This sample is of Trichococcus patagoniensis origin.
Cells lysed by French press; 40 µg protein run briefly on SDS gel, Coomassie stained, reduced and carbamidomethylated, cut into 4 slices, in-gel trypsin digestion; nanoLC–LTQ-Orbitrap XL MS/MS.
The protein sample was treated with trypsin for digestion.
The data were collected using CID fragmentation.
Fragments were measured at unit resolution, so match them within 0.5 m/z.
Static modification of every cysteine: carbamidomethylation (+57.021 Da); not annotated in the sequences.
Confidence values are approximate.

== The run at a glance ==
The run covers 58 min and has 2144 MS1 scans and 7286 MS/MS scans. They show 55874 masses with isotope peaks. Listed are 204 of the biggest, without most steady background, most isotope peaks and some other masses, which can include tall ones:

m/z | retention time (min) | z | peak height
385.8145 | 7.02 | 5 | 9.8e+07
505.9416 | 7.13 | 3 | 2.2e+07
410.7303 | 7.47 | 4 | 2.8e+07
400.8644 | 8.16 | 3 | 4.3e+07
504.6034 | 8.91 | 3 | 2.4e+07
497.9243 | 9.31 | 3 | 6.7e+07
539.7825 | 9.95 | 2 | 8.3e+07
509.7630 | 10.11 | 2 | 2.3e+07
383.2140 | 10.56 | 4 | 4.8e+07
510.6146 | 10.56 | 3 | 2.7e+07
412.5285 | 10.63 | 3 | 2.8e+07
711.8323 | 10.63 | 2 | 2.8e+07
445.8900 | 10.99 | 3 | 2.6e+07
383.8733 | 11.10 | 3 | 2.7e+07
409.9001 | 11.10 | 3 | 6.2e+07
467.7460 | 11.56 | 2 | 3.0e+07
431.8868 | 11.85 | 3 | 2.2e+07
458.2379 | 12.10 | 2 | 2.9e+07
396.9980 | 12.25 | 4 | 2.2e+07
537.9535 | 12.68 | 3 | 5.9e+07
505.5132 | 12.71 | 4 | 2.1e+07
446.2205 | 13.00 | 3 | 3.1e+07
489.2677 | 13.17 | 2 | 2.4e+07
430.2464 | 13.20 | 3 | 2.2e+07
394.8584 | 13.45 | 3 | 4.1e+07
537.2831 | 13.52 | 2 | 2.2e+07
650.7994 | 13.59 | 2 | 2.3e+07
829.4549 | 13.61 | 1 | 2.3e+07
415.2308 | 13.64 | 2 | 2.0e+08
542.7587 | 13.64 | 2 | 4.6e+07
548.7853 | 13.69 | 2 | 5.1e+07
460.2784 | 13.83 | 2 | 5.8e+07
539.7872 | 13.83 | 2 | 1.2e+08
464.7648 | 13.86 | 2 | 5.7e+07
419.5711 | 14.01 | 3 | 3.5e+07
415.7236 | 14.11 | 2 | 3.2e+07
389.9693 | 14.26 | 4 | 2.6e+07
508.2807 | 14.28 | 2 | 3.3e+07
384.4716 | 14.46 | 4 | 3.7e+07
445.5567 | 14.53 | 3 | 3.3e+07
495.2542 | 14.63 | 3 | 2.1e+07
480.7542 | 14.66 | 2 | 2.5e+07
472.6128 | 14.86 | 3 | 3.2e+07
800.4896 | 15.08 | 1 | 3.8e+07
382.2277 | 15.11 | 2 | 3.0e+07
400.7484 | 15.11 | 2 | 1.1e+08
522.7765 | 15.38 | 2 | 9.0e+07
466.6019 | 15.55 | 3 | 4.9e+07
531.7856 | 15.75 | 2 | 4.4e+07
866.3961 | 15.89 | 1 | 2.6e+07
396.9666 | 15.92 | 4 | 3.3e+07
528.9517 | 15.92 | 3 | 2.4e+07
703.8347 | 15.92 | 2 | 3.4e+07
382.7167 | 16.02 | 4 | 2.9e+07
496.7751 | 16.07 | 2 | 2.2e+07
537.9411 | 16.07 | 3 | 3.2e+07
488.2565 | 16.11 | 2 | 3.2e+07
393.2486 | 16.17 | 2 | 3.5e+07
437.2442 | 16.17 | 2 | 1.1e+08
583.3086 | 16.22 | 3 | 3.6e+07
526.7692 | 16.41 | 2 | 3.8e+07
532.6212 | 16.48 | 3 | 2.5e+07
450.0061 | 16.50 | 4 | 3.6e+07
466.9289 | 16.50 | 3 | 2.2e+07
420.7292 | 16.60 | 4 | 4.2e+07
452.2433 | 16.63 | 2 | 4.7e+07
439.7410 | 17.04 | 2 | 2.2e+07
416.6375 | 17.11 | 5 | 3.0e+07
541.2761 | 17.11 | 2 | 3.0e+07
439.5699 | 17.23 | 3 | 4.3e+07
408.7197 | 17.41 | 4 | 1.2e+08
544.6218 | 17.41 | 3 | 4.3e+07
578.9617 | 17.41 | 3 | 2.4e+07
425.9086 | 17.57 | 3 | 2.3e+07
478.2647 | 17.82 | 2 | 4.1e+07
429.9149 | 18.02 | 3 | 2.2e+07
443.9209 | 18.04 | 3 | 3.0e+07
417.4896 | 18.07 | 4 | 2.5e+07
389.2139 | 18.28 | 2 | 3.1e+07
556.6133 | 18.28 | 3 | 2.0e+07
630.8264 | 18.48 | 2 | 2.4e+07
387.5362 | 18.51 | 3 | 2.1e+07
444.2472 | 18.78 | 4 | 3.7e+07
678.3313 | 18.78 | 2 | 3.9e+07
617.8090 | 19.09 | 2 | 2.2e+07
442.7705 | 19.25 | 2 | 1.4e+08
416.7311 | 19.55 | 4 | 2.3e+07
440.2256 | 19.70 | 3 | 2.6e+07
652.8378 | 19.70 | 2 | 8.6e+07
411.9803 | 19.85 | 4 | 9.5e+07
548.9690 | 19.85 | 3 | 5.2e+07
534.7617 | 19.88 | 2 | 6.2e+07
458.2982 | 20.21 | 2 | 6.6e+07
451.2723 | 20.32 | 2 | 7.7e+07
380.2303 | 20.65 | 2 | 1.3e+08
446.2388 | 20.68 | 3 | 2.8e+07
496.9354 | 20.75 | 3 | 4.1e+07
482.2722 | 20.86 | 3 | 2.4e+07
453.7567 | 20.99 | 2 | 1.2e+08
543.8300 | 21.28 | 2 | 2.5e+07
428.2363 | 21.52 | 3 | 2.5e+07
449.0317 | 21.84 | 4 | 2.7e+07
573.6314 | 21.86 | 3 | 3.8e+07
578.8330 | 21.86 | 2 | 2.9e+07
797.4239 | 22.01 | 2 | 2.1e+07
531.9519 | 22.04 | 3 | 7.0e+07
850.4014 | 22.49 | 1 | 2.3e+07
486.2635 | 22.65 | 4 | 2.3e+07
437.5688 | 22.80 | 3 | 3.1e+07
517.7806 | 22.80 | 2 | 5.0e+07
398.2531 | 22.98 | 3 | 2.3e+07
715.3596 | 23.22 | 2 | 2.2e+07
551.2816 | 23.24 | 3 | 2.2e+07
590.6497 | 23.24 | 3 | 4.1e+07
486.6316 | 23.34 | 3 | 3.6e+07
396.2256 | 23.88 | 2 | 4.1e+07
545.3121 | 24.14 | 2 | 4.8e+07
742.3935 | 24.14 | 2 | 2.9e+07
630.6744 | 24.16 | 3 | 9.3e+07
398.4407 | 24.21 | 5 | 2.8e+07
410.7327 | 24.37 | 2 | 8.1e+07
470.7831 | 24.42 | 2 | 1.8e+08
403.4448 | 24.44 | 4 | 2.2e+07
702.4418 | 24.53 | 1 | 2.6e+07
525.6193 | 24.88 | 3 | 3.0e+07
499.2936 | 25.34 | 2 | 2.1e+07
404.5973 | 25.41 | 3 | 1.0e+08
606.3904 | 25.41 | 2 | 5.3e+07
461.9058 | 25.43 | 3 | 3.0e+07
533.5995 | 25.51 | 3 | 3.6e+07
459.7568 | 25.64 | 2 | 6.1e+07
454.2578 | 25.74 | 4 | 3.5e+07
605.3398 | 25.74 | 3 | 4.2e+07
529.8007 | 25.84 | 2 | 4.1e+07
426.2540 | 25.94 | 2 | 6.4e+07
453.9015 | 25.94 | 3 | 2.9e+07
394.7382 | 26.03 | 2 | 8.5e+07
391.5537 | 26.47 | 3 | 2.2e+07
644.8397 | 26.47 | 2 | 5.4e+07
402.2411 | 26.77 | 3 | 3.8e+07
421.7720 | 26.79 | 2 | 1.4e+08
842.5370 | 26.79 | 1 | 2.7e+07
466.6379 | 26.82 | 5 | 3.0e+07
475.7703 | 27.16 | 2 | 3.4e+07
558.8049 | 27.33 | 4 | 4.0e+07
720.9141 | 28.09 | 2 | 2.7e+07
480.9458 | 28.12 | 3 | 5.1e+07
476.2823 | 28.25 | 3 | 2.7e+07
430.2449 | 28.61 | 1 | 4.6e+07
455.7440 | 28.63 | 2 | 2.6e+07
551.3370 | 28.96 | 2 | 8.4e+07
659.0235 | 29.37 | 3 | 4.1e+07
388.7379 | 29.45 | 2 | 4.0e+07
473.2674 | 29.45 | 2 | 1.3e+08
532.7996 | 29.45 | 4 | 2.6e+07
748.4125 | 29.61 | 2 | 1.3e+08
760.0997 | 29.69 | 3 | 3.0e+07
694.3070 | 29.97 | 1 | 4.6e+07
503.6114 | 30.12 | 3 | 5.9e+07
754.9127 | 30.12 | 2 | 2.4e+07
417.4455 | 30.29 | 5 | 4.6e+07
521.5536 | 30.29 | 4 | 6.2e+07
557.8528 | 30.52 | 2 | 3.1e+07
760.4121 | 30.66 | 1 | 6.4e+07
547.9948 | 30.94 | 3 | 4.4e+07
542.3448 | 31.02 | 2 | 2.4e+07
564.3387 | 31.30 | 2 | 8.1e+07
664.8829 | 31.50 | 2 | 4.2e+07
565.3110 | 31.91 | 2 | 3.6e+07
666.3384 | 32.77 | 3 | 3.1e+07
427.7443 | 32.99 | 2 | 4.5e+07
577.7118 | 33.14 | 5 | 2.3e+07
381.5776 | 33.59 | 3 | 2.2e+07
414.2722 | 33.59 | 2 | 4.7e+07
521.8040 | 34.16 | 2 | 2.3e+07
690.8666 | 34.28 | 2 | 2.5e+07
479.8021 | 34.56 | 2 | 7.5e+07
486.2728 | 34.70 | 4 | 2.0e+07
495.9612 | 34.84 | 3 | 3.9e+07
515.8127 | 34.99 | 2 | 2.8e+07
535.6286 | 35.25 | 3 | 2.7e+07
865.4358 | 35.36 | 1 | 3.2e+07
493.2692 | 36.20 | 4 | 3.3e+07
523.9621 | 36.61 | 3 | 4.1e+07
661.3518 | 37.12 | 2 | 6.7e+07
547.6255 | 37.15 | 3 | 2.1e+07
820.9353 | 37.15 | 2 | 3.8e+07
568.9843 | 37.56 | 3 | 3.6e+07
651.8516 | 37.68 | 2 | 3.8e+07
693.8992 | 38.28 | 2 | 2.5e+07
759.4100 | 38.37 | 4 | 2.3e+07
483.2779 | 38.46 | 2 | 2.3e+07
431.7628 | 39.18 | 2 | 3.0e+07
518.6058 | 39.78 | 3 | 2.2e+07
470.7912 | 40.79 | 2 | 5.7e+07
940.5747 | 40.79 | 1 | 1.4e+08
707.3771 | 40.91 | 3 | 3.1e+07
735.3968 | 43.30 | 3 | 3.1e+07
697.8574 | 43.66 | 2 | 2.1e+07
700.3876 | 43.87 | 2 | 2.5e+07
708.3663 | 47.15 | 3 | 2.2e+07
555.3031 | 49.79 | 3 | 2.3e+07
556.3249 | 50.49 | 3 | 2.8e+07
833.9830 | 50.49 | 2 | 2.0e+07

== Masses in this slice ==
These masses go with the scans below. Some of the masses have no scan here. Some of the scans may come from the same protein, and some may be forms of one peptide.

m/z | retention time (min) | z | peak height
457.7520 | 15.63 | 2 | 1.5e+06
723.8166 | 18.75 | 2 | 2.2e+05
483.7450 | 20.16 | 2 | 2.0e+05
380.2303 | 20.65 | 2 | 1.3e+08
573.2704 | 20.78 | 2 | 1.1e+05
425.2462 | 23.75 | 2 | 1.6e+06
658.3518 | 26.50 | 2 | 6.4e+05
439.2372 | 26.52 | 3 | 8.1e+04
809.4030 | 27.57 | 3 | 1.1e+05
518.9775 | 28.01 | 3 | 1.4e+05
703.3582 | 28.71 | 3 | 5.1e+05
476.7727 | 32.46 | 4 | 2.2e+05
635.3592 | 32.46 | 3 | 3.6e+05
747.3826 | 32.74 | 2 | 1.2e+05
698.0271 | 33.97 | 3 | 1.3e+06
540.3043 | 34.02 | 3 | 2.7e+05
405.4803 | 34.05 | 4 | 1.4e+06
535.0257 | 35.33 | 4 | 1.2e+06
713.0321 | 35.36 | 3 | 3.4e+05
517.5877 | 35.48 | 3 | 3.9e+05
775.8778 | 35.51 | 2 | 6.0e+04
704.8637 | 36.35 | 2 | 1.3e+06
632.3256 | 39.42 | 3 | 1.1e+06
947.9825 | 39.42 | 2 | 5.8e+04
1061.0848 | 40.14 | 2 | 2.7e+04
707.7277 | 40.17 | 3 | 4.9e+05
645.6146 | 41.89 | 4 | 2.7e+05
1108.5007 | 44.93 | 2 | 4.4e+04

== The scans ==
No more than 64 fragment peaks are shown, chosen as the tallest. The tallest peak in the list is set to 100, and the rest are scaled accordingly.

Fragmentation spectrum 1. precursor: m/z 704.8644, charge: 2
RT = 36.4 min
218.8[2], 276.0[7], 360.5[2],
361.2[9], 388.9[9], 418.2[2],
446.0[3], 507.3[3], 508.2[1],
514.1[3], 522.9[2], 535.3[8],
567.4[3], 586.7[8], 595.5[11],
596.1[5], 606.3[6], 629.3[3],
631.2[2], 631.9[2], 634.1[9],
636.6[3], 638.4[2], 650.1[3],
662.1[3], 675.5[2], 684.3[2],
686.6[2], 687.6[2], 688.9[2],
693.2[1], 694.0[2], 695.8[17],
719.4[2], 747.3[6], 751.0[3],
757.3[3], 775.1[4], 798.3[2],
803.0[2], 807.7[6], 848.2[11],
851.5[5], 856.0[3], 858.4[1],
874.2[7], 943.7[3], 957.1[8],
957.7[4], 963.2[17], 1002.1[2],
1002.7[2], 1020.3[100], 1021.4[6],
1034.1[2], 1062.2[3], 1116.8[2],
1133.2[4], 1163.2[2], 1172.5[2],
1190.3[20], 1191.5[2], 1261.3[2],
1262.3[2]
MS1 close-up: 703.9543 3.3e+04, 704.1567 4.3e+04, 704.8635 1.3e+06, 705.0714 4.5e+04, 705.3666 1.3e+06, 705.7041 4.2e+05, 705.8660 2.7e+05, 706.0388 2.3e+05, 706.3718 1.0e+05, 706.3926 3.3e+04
Assigned peaks:
* 1020.3 = y9
* 1261.3 = y11 +KI
* 631.2 = y11++
* 1262.3 = b11
* 874.2 = b8-NH3
* 361.2 = a3
* 388.9 = y3 or b3
* 695.8 = p-H2O++
* 1021.4 = y9 iso1
Interpretation: M(+15.99)KIWGTSAELEK
P(correct): 0.95
Other possibilities: none close

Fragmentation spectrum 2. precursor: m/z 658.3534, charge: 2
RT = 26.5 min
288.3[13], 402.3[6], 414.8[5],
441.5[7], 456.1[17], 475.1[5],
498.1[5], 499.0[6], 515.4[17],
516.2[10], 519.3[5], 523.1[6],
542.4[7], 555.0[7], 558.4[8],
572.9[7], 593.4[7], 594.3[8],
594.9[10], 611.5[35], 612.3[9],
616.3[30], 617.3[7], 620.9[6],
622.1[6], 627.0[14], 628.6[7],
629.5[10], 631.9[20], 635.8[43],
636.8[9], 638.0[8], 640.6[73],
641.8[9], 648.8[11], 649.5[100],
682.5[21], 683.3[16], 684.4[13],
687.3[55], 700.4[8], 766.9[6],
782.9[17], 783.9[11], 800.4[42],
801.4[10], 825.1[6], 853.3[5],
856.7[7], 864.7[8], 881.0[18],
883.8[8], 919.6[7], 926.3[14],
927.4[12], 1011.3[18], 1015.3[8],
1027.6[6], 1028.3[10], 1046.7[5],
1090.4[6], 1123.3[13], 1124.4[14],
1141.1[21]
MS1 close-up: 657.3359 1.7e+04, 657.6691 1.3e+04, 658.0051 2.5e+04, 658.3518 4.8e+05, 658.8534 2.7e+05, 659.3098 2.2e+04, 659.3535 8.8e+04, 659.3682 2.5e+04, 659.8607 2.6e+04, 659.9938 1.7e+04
Assigned peaks:
* 288.3 = y2 +IR
* 515.4 = y4 +NI
* 616.3 = y5 +T
* 687.3 = y6 +A
* 800.4 = y7 +L
* 1015.3 = y9 +NT
* 572.9 = y10++ +E
* 700.4 = b7
* 1028.3 = b10 +TNI
* 498.1 = b5-H2O
* 499.0 = b5-NH3
* 1124.4 = b11-NH3
* 649.5 = p-H2O++
* 617.3 = y5 iso1
Interpretation: GNENTLATNIIR
P(correct): 0.99
Other possibilities: none close

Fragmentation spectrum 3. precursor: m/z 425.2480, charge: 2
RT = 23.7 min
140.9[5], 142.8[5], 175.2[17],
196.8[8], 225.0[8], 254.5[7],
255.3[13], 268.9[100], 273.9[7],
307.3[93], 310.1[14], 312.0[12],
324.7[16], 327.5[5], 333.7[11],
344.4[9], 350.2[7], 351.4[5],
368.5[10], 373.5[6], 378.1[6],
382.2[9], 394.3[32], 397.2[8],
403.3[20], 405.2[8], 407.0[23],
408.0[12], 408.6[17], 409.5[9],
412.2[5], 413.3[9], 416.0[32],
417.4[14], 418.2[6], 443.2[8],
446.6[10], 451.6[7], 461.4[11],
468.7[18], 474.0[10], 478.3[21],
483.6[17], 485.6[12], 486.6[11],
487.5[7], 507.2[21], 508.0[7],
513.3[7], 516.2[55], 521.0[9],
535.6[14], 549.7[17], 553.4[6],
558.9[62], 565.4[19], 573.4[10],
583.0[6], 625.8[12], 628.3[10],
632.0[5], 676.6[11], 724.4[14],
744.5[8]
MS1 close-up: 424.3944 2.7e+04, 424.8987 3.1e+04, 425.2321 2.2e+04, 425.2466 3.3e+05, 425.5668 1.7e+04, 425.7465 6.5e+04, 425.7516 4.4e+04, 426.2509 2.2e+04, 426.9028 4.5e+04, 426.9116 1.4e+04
Assigned peaks: none
Interpretation: unidentified

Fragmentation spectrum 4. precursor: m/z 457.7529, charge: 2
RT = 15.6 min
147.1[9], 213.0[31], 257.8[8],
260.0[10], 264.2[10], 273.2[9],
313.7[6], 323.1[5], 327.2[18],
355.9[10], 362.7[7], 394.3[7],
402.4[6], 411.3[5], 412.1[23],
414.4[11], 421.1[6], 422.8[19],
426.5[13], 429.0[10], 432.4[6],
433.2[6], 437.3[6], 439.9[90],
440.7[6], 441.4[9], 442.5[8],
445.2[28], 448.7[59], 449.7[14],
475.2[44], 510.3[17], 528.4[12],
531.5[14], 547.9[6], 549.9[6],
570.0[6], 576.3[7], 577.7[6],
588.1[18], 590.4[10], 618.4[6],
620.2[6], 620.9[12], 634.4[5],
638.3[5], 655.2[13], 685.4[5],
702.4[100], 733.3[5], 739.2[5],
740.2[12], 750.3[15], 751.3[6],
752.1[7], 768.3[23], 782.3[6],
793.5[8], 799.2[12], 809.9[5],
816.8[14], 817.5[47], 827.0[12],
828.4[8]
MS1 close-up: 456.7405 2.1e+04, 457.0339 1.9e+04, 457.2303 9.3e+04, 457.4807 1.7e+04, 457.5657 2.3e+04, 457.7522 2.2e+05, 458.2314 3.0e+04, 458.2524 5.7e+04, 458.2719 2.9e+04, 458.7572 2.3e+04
Assigned peaks:
* 147.1 = y1 +K
* 260.0 = y2 +I
* 475.2 = y4 +SQ
* 588.1 = y5 +L
* 702.4 = y6 +N
* 817.5 = y7 +D
* 213.0 = b2 +PD
* 327.2 = b3 +N
* 439.9 = b4 +L
* 655.2 = b6 +SQ
* 768.3 = b7 +I
* 685.4 = y6-NH3
* 638.3 = b6-NH3
* 750.3 = b7-H2O
* 448.7 = p-H2O++
Interpretation: PDNLSQIK
P(correct): 0.99
Other possibilities: none close

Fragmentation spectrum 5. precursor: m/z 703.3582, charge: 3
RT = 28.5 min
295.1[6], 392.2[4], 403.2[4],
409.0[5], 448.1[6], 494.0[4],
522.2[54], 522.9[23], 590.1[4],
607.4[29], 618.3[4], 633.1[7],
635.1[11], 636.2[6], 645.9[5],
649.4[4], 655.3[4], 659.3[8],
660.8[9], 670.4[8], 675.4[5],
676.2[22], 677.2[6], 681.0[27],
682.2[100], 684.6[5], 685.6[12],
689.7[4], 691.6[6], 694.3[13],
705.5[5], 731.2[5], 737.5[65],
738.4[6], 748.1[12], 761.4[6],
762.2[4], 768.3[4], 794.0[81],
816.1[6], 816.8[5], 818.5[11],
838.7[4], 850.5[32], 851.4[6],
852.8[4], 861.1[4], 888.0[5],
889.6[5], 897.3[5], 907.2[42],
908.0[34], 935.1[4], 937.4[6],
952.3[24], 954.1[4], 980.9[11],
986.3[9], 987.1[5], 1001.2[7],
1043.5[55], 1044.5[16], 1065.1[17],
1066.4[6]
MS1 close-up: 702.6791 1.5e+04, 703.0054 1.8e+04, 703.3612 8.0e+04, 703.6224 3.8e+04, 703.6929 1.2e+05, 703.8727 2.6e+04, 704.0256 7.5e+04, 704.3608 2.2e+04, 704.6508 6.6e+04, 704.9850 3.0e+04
Assigned peaks:
* 633.1 = y6
* 761.4 = y7 +K
* 818.5 = y8 +G
* 1043.5 = y11 +PGA
* 607.4 = y13++ +GL
* 681.0 = y14++ +M(+15.99)
* 737.5 = y15++ +I
* 794.0 = y16++ +I
* 850.5 = y17++ +L
* 907.2 = y18++ +N
* 295.1 = b2 +MM(+31.99)
* 409.0 = b3 +N
* 635.1 = b5 +LI
* 748.1 = b6 +I
* 952.3 = b8 +M(+15.99)G
* 1065.1 = b9 +L
* 731.2 = b6-NH3
* 522.2 = b4 or y11++
* 1044.5 = y11 iso1
Interpretation: MM(+31.99)NLIIM(+15.99)GLPGAGKGTQAEK
P(correct): 0.55
Other possibilities: M(+31.99)MNLIIM(+15.99)GLPGAGKGTQAEK [0.35]

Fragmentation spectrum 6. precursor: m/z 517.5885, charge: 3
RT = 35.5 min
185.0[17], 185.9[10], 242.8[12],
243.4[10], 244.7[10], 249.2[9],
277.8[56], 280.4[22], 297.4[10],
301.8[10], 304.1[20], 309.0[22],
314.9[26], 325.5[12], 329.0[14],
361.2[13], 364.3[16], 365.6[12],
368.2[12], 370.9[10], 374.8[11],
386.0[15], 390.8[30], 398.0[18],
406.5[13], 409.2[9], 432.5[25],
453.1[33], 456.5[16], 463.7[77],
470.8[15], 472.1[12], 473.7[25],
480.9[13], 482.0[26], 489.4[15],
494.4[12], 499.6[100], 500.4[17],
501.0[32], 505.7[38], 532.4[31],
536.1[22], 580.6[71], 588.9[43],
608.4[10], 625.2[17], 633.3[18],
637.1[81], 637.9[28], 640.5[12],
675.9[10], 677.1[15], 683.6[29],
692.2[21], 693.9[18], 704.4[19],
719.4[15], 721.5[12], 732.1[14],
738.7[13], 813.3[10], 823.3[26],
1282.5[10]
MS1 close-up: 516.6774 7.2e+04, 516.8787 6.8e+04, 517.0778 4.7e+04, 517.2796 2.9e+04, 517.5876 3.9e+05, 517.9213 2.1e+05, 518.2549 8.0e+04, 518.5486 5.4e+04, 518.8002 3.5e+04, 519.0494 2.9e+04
Assigned peaks:
* 453.1 = y3 +MFR
* 813.3 = y7
* 532.4 = y9++ +HI
* 580.6 = y10++ +P
* 637.1 = y11++ +I
* 277.8 = b2 +YN
* 390.8 = b3 +I
* 463.7 = y8++ or b8++
* 625.2 = b5 or y5
Interpretation: YNIPHISTGDMFR
P(correct): 0.99
Other possibilities: none close

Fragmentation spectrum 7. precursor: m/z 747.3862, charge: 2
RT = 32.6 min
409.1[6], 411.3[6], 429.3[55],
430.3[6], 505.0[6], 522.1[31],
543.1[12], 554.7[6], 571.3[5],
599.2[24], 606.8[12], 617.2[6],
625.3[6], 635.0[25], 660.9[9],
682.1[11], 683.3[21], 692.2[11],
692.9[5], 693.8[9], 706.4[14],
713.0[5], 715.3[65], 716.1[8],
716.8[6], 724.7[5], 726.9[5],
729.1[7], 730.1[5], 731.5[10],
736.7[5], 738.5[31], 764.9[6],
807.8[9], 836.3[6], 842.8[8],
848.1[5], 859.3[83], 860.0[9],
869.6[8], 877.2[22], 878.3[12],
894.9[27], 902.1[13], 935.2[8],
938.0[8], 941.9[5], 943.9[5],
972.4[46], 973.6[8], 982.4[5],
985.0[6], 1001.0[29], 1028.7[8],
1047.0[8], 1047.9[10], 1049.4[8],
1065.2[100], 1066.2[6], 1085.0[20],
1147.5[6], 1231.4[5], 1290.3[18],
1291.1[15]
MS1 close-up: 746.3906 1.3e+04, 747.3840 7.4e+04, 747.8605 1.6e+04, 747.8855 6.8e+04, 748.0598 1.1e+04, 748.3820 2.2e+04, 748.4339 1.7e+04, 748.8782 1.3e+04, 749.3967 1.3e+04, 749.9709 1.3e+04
Assigned peaks: none
Interpretation: unassigned

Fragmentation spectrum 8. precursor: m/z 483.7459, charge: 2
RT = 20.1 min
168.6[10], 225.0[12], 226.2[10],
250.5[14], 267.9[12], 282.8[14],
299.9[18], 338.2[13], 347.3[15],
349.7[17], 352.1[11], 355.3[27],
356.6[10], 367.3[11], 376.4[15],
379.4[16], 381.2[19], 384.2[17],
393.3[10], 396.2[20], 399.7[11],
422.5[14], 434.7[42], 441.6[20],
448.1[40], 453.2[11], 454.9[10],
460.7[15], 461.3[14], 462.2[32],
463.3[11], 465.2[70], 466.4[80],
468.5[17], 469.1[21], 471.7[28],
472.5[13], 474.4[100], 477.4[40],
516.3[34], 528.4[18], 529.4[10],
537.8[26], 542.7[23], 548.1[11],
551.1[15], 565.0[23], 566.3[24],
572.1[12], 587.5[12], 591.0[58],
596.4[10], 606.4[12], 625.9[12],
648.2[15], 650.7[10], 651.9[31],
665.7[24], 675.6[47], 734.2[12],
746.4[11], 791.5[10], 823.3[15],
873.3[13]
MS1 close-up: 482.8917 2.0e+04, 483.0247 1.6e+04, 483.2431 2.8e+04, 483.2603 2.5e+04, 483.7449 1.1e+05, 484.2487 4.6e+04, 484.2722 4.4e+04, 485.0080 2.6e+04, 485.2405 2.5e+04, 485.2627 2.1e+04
Assigned peaks: none
Interpretation: unassigned

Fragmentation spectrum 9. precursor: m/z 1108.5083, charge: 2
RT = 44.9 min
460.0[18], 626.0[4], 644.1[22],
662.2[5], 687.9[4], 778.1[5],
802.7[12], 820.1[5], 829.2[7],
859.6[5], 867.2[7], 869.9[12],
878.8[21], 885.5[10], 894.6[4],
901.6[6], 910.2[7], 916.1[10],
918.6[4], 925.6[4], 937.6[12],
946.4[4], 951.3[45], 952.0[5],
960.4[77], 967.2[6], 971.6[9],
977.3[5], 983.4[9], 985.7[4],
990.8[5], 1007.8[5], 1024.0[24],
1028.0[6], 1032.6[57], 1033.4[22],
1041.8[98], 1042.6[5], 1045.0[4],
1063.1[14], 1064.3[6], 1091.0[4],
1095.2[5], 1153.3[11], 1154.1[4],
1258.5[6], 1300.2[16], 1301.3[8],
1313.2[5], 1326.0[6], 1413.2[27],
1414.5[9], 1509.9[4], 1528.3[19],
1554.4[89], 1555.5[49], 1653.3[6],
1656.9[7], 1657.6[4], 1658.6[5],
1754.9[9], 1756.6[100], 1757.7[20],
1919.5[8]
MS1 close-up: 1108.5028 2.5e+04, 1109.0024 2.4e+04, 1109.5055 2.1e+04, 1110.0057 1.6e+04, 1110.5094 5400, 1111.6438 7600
Assigned peaks:
* 460.0 = y3 +YYD
* 687.9 = y5 +EV
* 916.1 = y7 +LD
* 1063.1 = y8 +F
* 1554.4 = y13
* 971.6 = y17++
* 662.2 = b7
* 983.4 = b10 +PSH
* 1153.3 = b12 +GL
* 1300.2 = b13 +F
* 1413.2 = b14 +L
* 1528.3 = b15 +D
* 1657.6 = b16 +E
* 1756.6 = b17 +V
* 878.8 = b17++
* 1919.5 = b18 +Y
* 960.4 = b18++
* 1041.8 = b19++ +Y
* 1045.0 = y8-H2O
* 644.1 = b7-H2O
* 951.3 = b18-H2O++
* 1064.3 = y8 iso1
* 1154.1 = b12 iso1
* 1301.3 = b13 iso1
* 1555.5 = y13 iso1
* 1658.6 = b16 iso1
* 1757.7 = b17 iso1
Interpretation: SDAGMTVPSHGLFLDEVYYD
P(correct): 0.99
Other possibilities: none close

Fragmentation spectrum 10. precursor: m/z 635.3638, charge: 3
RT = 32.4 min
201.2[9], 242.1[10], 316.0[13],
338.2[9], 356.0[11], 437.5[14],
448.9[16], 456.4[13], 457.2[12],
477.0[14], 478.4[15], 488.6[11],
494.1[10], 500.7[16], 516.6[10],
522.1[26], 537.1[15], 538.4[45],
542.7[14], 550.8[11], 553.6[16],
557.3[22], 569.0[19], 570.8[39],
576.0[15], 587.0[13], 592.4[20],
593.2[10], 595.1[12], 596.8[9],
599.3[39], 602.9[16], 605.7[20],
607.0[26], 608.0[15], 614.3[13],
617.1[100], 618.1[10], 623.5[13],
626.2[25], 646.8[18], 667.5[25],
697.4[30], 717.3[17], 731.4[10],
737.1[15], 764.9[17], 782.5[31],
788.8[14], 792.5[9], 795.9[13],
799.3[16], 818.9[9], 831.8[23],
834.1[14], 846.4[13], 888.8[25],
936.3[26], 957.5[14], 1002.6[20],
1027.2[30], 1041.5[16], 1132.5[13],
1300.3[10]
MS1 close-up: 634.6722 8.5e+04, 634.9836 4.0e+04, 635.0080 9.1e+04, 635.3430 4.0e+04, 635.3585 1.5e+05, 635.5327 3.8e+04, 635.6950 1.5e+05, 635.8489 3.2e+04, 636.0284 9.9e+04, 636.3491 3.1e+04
Assigned peaks:
* 646.8 = y11++
* 697.4 = y12++ +T
* 782.5 = y14++ +GL
* 831.8 = y15++ +V
* 888.8 = y16++ +I
* 242.1 = b2 +KI
* 1041.5 = b10
* 570.8 = b11++ +V
* 846.4 = y7-NH3
* 792.5 = b15-H2O++
Interpretation: KIVGLTNDAEVLNSFRK
P(correct): 0.99
Other possibilities: none close

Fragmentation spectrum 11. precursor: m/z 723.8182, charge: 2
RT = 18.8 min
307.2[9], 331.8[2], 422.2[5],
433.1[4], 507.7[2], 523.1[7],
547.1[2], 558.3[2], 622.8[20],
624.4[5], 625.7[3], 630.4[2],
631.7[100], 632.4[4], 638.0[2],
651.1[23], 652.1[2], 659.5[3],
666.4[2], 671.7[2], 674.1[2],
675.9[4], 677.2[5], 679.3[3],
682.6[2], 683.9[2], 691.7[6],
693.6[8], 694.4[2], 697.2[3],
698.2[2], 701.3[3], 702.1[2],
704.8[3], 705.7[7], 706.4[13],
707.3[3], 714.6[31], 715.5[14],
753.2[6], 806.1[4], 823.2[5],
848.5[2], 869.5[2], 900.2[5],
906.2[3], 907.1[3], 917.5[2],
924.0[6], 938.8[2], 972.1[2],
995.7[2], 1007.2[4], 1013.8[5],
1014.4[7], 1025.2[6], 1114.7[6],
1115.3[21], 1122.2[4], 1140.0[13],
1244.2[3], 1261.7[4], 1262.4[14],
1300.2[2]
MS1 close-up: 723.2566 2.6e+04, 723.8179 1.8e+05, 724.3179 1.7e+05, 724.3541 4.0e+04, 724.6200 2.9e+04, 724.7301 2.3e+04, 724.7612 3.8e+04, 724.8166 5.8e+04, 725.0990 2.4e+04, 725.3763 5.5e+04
Assigned peaks:
* 307.2 = y2 +CK
* 523.1 = y4 +TD
* 753.2 = y6 +ET
* 900.2 = y7 +M(+15.99)
* 1014.4 = y8 +N
* 507.7 = y8++
* 1115.3 = y9 +T
* 1262.4 = y10 +F
* 631.7 = y10++
* 433.1 = b4
* 823.2 = b7 +NM(+15.99)E
* 1025.2 = b9 +TT
* 1300.2 = b11 +DC
* 1244.2 = y10-H2O
* 622.8 = y10-H2O++
* 677.2 = b6-NH3
* 906.2 = b8-H2O
* 907.1 = b8-NH3
* 1122.2 = b10-H2O
* 714.6 = p-H2O++
Interpretation: AIFTNM(+15.99)ETTDCK
P(correct): 0.99
Other possibilities: none close

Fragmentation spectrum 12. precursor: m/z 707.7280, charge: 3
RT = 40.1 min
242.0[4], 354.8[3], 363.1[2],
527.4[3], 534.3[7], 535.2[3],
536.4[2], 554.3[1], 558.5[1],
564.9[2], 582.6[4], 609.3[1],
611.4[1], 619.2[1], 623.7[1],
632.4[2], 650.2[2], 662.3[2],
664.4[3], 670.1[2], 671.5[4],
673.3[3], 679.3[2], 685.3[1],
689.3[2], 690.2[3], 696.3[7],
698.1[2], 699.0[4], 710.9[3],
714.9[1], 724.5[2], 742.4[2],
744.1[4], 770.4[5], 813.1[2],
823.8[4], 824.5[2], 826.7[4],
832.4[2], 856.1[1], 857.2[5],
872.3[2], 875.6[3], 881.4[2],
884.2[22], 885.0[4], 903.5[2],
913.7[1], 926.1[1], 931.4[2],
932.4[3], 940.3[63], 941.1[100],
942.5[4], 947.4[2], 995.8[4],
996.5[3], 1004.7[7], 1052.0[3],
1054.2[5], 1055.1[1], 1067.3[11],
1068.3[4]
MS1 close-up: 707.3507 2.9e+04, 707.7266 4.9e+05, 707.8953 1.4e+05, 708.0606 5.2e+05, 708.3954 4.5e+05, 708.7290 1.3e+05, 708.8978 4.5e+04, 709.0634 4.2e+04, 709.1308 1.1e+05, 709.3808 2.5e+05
Assigned peaks:
* 744.1 = y6
* 857.2 = y7 +I
* 1067.3 = y9 +PI
* 534.3 = y9++
* 770.4 = y13++
* 826.7 = y14++ +L
* 884.2 = y15++ +N
* 940.3 = y16++ +I
* 242.0 = b2 +IQ
* 1068.3 = y9 iso1
Interpretation: IQINLEQSKPIIAFYSEK
P(correct): 0.99
Other possibilities: none close

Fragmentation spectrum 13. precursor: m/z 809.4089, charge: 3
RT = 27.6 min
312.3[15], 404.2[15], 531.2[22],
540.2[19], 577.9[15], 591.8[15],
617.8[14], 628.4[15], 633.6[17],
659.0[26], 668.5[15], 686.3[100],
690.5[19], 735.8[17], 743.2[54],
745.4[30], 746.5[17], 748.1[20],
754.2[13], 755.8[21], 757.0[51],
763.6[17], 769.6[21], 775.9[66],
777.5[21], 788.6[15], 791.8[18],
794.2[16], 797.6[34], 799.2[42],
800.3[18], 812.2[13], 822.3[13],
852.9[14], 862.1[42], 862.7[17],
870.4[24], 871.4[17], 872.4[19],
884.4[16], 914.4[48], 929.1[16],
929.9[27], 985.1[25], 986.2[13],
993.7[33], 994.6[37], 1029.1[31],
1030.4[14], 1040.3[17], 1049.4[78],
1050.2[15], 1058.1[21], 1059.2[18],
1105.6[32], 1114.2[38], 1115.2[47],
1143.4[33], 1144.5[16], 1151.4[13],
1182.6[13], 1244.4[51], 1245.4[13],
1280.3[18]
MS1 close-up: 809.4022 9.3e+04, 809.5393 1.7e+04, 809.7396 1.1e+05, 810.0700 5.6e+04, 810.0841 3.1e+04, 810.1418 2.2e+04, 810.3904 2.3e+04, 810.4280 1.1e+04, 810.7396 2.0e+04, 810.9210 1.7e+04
Assigned peaks:
* 686.3 = y6
* 799.2 = y7 +L
* 914.4 = y8 +D
* 1029.1 = y9 +D
* 1143.4 = y10 +N
* 1244.4 = y11 +T
* 872.4 = y15++
* 993.7 = y17++ +EN
* 1058.1 = y18++ +Q
* 1114.2 = y19++ +I
* 775.9 = y20+++ +P
* 812.2 = b7
* 1182.6 = b10 +KLE
* 591.8 = b10++
* 757.0 = b13++ +TND
* 1040.3 = b18++
* 794.2 = b7-H2O
* 800.3 = y7 iso1
* 1144.5 = y10 iso1
* 1245.4 = y11 iso1
Interpretation: TPIQENEKLETNDDLPLEEAK
P(correct): 0.99
Other possibilities: none close

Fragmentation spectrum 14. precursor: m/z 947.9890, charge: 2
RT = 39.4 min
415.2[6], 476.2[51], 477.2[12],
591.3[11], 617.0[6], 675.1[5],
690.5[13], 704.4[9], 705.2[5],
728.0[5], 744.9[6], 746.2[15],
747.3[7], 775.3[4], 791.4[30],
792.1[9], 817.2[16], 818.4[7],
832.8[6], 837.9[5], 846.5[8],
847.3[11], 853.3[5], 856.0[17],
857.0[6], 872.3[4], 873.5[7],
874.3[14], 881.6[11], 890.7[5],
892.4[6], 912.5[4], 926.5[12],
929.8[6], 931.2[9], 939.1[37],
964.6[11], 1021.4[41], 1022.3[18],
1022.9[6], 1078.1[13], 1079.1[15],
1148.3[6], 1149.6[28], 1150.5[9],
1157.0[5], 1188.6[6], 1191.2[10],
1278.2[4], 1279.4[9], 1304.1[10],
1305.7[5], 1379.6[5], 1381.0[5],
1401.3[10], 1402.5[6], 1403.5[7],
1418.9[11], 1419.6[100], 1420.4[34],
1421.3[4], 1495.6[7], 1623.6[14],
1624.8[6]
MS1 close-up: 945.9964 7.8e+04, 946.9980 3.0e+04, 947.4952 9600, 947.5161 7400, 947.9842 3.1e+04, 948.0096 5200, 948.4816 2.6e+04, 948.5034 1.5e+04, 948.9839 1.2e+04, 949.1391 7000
Assigned peaks:
* 476.2 = y4
* 591.3 = y5 +D
* 704.4 = y6 +L
* 817.2 = y7 +L
* 964.6 = y8 +F
* 1021.4 = y9 +G
* 1149.6 = y10 +K
* 1379.6 = y12 +TE
* 690.5 = y12++
* 791.4 = y14++ +SD
* 856.0 = y15++ +E
* 617.0 = b6
* 746.2 = b7 +E
* 874.3 = b8 +K
* 931.2 = b9 +G
* 1191.2 = b11 +FL
* 1419.6 = b13 +LD
* 1623.6 = b15 +GF
* 728.0 = b7-H2O
* 939.1 = p-H2O++
* 477.2 = y4 iso1
* 747.3 = b7 iso1
* 818.4 = y7 iso1
* 1022.3 = y9 iso1
* 1150.5 = y10 iso1
* 1420.4 = b13 iso1
* 1624.8 = b15 iso1
Interpretation: LAESDTEKGFLLDGFPR
P(correct): 0.99
Other possibilities: none close

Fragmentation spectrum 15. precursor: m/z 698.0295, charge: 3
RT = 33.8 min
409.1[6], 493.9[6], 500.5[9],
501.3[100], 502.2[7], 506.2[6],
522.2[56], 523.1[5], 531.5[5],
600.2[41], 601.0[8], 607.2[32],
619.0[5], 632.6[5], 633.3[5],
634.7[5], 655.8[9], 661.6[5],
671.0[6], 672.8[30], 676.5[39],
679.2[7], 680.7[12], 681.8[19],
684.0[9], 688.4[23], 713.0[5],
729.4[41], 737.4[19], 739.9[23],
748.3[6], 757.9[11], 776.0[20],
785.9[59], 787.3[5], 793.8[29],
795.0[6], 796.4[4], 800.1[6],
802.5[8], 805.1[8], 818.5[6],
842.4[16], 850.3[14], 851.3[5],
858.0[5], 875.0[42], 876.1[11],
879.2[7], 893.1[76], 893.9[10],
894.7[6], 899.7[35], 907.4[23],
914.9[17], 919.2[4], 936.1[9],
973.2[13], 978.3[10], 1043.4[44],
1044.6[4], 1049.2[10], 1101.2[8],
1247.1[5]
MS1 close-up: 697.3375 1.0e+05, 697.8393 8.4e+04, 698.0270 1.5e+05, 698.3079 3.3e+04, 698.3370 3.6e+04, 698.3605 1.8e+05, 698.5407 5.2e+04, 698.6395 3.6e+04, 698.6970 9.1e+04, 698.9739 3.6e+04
Assigned peaks:
* 633.3 = y6
* 818.5 = y8 +GK
* 1043.4 = y11 +PGA
* 522.2 = y11++
* 607.2 = y13++ +GL
* 680.7 = y14++ +M(+15.99)
* 737.4 = y15++ +I
* 793.8 = y16++ +I
* 850.3 = y17++ +L
* 907.4 = y18++ +N
* 506.2 = b4
Interpretation: MM(+15.99)NLIIM(+15.99)GLPGAGKGTQAEK
P(correct): 0.40
Other possibilities: M(+15.99)M(+15.99)NLIIMGLPGAGKGTQAEK [0.35]; M(+15.99)MNLIIM(+15.99)GLPGAGKGTQAEK [0.20]

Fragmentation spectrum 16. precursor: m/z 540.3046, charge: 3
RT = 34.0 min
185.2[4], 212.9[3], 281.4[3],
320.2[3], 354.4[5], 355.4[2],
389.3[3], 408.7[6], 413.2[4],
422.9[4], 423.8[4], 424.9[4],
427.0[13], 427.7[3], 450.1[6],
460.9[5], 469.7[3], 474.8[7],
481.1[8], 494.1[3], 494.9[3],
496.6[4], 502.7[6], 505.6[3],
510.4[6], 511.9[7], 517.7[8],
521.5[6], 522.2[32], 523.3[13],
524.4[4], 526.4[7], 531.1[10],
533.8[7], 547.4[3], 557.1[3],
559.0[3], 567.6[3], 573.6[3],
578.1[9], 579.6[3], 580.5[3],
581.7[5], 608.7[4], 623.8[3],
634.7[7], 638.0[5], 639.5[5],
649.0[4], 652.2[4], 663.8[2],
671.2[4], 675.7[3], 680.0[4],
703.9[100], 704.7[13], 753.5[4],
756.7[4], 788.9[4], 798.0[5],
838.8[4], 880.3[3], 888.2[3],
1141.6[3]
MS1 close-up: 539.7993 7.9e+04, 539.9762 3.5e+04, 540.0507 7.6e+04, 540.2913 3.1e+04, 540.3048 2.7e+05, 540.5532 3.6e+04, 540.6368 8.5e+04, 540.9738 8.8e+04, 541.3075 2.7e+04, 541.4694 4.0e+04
Assigned peaks:
* 1141.6 = y10
* 703.9 = y13++ +GAH
* 753.5 = y14++ +V
* 185.2 = a2
* 427.0 = y11+++ or b8++
Interpretation: LVGAHDFLGFSSLKK
P(correct): 0.85
Other possibilities: other [0.15]

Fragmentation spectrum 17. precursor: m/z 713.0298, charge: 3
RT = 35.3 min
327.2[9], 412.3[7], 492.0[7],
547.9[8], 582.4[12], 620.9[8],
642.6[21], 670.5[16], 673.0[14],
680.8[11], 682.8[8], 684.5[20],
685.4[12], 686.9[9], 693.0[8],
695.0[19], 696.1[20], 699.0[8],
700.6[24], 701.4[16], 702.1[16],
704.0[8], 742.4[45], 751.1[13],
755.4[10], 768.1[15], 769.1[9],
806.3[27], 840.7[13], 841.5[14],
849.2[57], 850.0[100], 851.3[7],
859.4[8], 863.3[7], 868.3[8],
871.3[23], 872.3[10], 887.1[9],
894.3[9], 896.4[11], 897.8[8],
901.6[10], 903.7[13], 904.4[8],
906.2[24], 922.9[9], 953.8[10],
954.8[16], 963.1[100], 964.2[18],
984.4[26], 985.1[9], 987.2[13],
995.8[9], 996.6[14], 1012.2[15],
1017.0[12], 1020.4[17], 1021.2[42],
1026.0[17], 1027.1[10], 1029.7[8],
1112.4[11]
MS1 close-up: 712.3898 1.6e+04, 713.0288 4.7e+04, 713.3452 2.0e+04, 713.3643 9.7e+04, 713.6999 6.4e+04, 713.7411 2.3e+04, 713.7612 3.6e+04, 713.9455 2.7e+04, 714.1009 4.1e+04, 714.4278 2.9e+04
Assigned peaks:
* 582.4 = y5
* 742.4 = y6 +C
* 871.3 = y7 +E
* 984.4 = y8 +L
* 1112.4 = y9 +Q
* 849.2 = y14++
* 906.2 = y15++ +L
* 963.1 = y16++ +N
* 1020.4 = y17++ +D
* 327.2 = b3 +PDN
* 896.4 = b8
* 903.7 = b15++
* 872.3 = y7 iso1
Interpretation: PDNLSQIKEQLECHLGQK
P(correct): 0.99
Other possibilities: none close

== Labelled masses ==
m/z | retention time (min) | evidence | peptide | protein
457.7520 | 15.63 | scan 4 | PDNLSQIK | Uncharacterized protein Veg (A0A2T5IPC7)
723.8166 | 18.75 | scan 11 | AIFTNM(+15.99)ETTDCK | DUF1349 domain-containing protein (A0A2T5IJ10)
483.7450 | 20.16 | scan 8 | unlabelled | -
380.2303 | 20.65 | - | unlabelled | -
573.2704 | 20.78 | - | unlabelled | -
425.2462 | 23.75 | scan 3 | unlabelled | -
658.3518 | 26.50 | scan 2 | GNENTLATNIIR | Phosphate ABC transporter ATP-binding protein (PhoT family) (A0A2T5IMF4)
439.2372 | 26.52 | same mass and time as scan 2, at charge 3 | GNENTLATNIIR | Phosphate ABC transporter ATP-binding protein (PhoT family) (A0A2T5IMF4)
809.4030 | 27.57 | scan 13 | TPIQENEKLETNDDLPLEEAK | Adenylate cyclase (A0A2T5IQZ0)
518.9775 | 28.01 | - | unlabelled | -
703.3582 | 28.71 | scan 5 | MM(+31.99)NLIIM(+15.99)GLPGAGKGTQAEK (site uncertain) | adk
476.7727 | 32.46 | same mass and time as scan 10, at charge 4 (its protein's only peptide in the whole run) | KIVGLTNDAEVLNSFRK | Putative pyruvate, phosphate dikinase regulatory protein (A0A2T5IKC6) (rests on one peptide)
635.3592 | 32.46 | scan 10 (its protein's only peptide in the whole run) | KIVGLTNDAEVLNSFRK | Putative pyruvate, phosphate dikinase regulatory protein (A0A2T5IKC6) (rests on one peptide)
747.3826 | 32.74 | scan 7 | unlabelled | -
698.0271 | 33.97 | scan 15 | MM(+15.99)NLIIM(+15.99)GLPGAGKGTQAEK (site uncertain) | adk
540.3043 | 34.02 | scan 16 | LVGAHDFLGFSSLKK | truA
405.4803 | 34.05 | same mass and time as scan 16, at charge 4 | LVGAHDFLGFSSLKK | truA
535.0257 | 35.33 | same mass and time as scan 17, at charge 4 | PDNLSQIKEQLECHLGQK | Uncharacterized protein Veg (A0A2T5IPC7)
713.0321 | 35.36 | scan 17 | PDNLSQIKEQLECHLGQK | Uncharacterized protein Veg (A0A2T5IPC7)
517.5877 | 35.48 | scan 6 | YNIPHISTGDMFR | adk
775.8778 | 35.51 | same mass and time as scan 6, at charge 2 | YNIPHISTGDMFR | adk
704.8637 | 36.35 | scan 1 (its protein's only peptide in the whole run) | M(+15.99)KIWGTSAELEK | ATP-binding cassette subfamily B protein (A0A2T5IKA6) (rests on one peptide)
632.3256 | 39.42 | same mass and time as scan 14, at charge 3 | LAESDTEKGFLLDGFPR | adk
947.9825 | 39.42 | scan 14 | LAESDTEKGFLLDGFPR | adk
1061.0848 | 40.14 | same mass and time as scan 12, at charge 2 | IQINLEQSKPIIAFYSEK | adk
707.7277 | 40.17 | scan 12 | IQINLEQSKPIIAFYSEK | adk
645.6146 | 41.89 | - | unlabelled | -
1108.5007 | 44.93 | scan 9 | SDAGMTVPSHGLFLDEVYYD | truA

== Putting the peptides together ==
- Scans 4 and 17: 2 peptides of Uncharacterized protein Veg (C8U37_10358, A0A2T5IPC7). These scans cover residues 2-19 of its 85 residues.
- Scans 5, 6, 12, 14 and 15: 4 peptides of Adenylate kinase (adk, A0A2T5IP74). These scans cover residues 1-20, 25-37, 73-89 and 174-191 of its 215 residues.
- Scans 9 and 16: 2 peptides of tRNA pseudouridine synthase A (truA, A0A2T5IM93). These scans cover residues 148-162 and 227-246 of its 246 residues.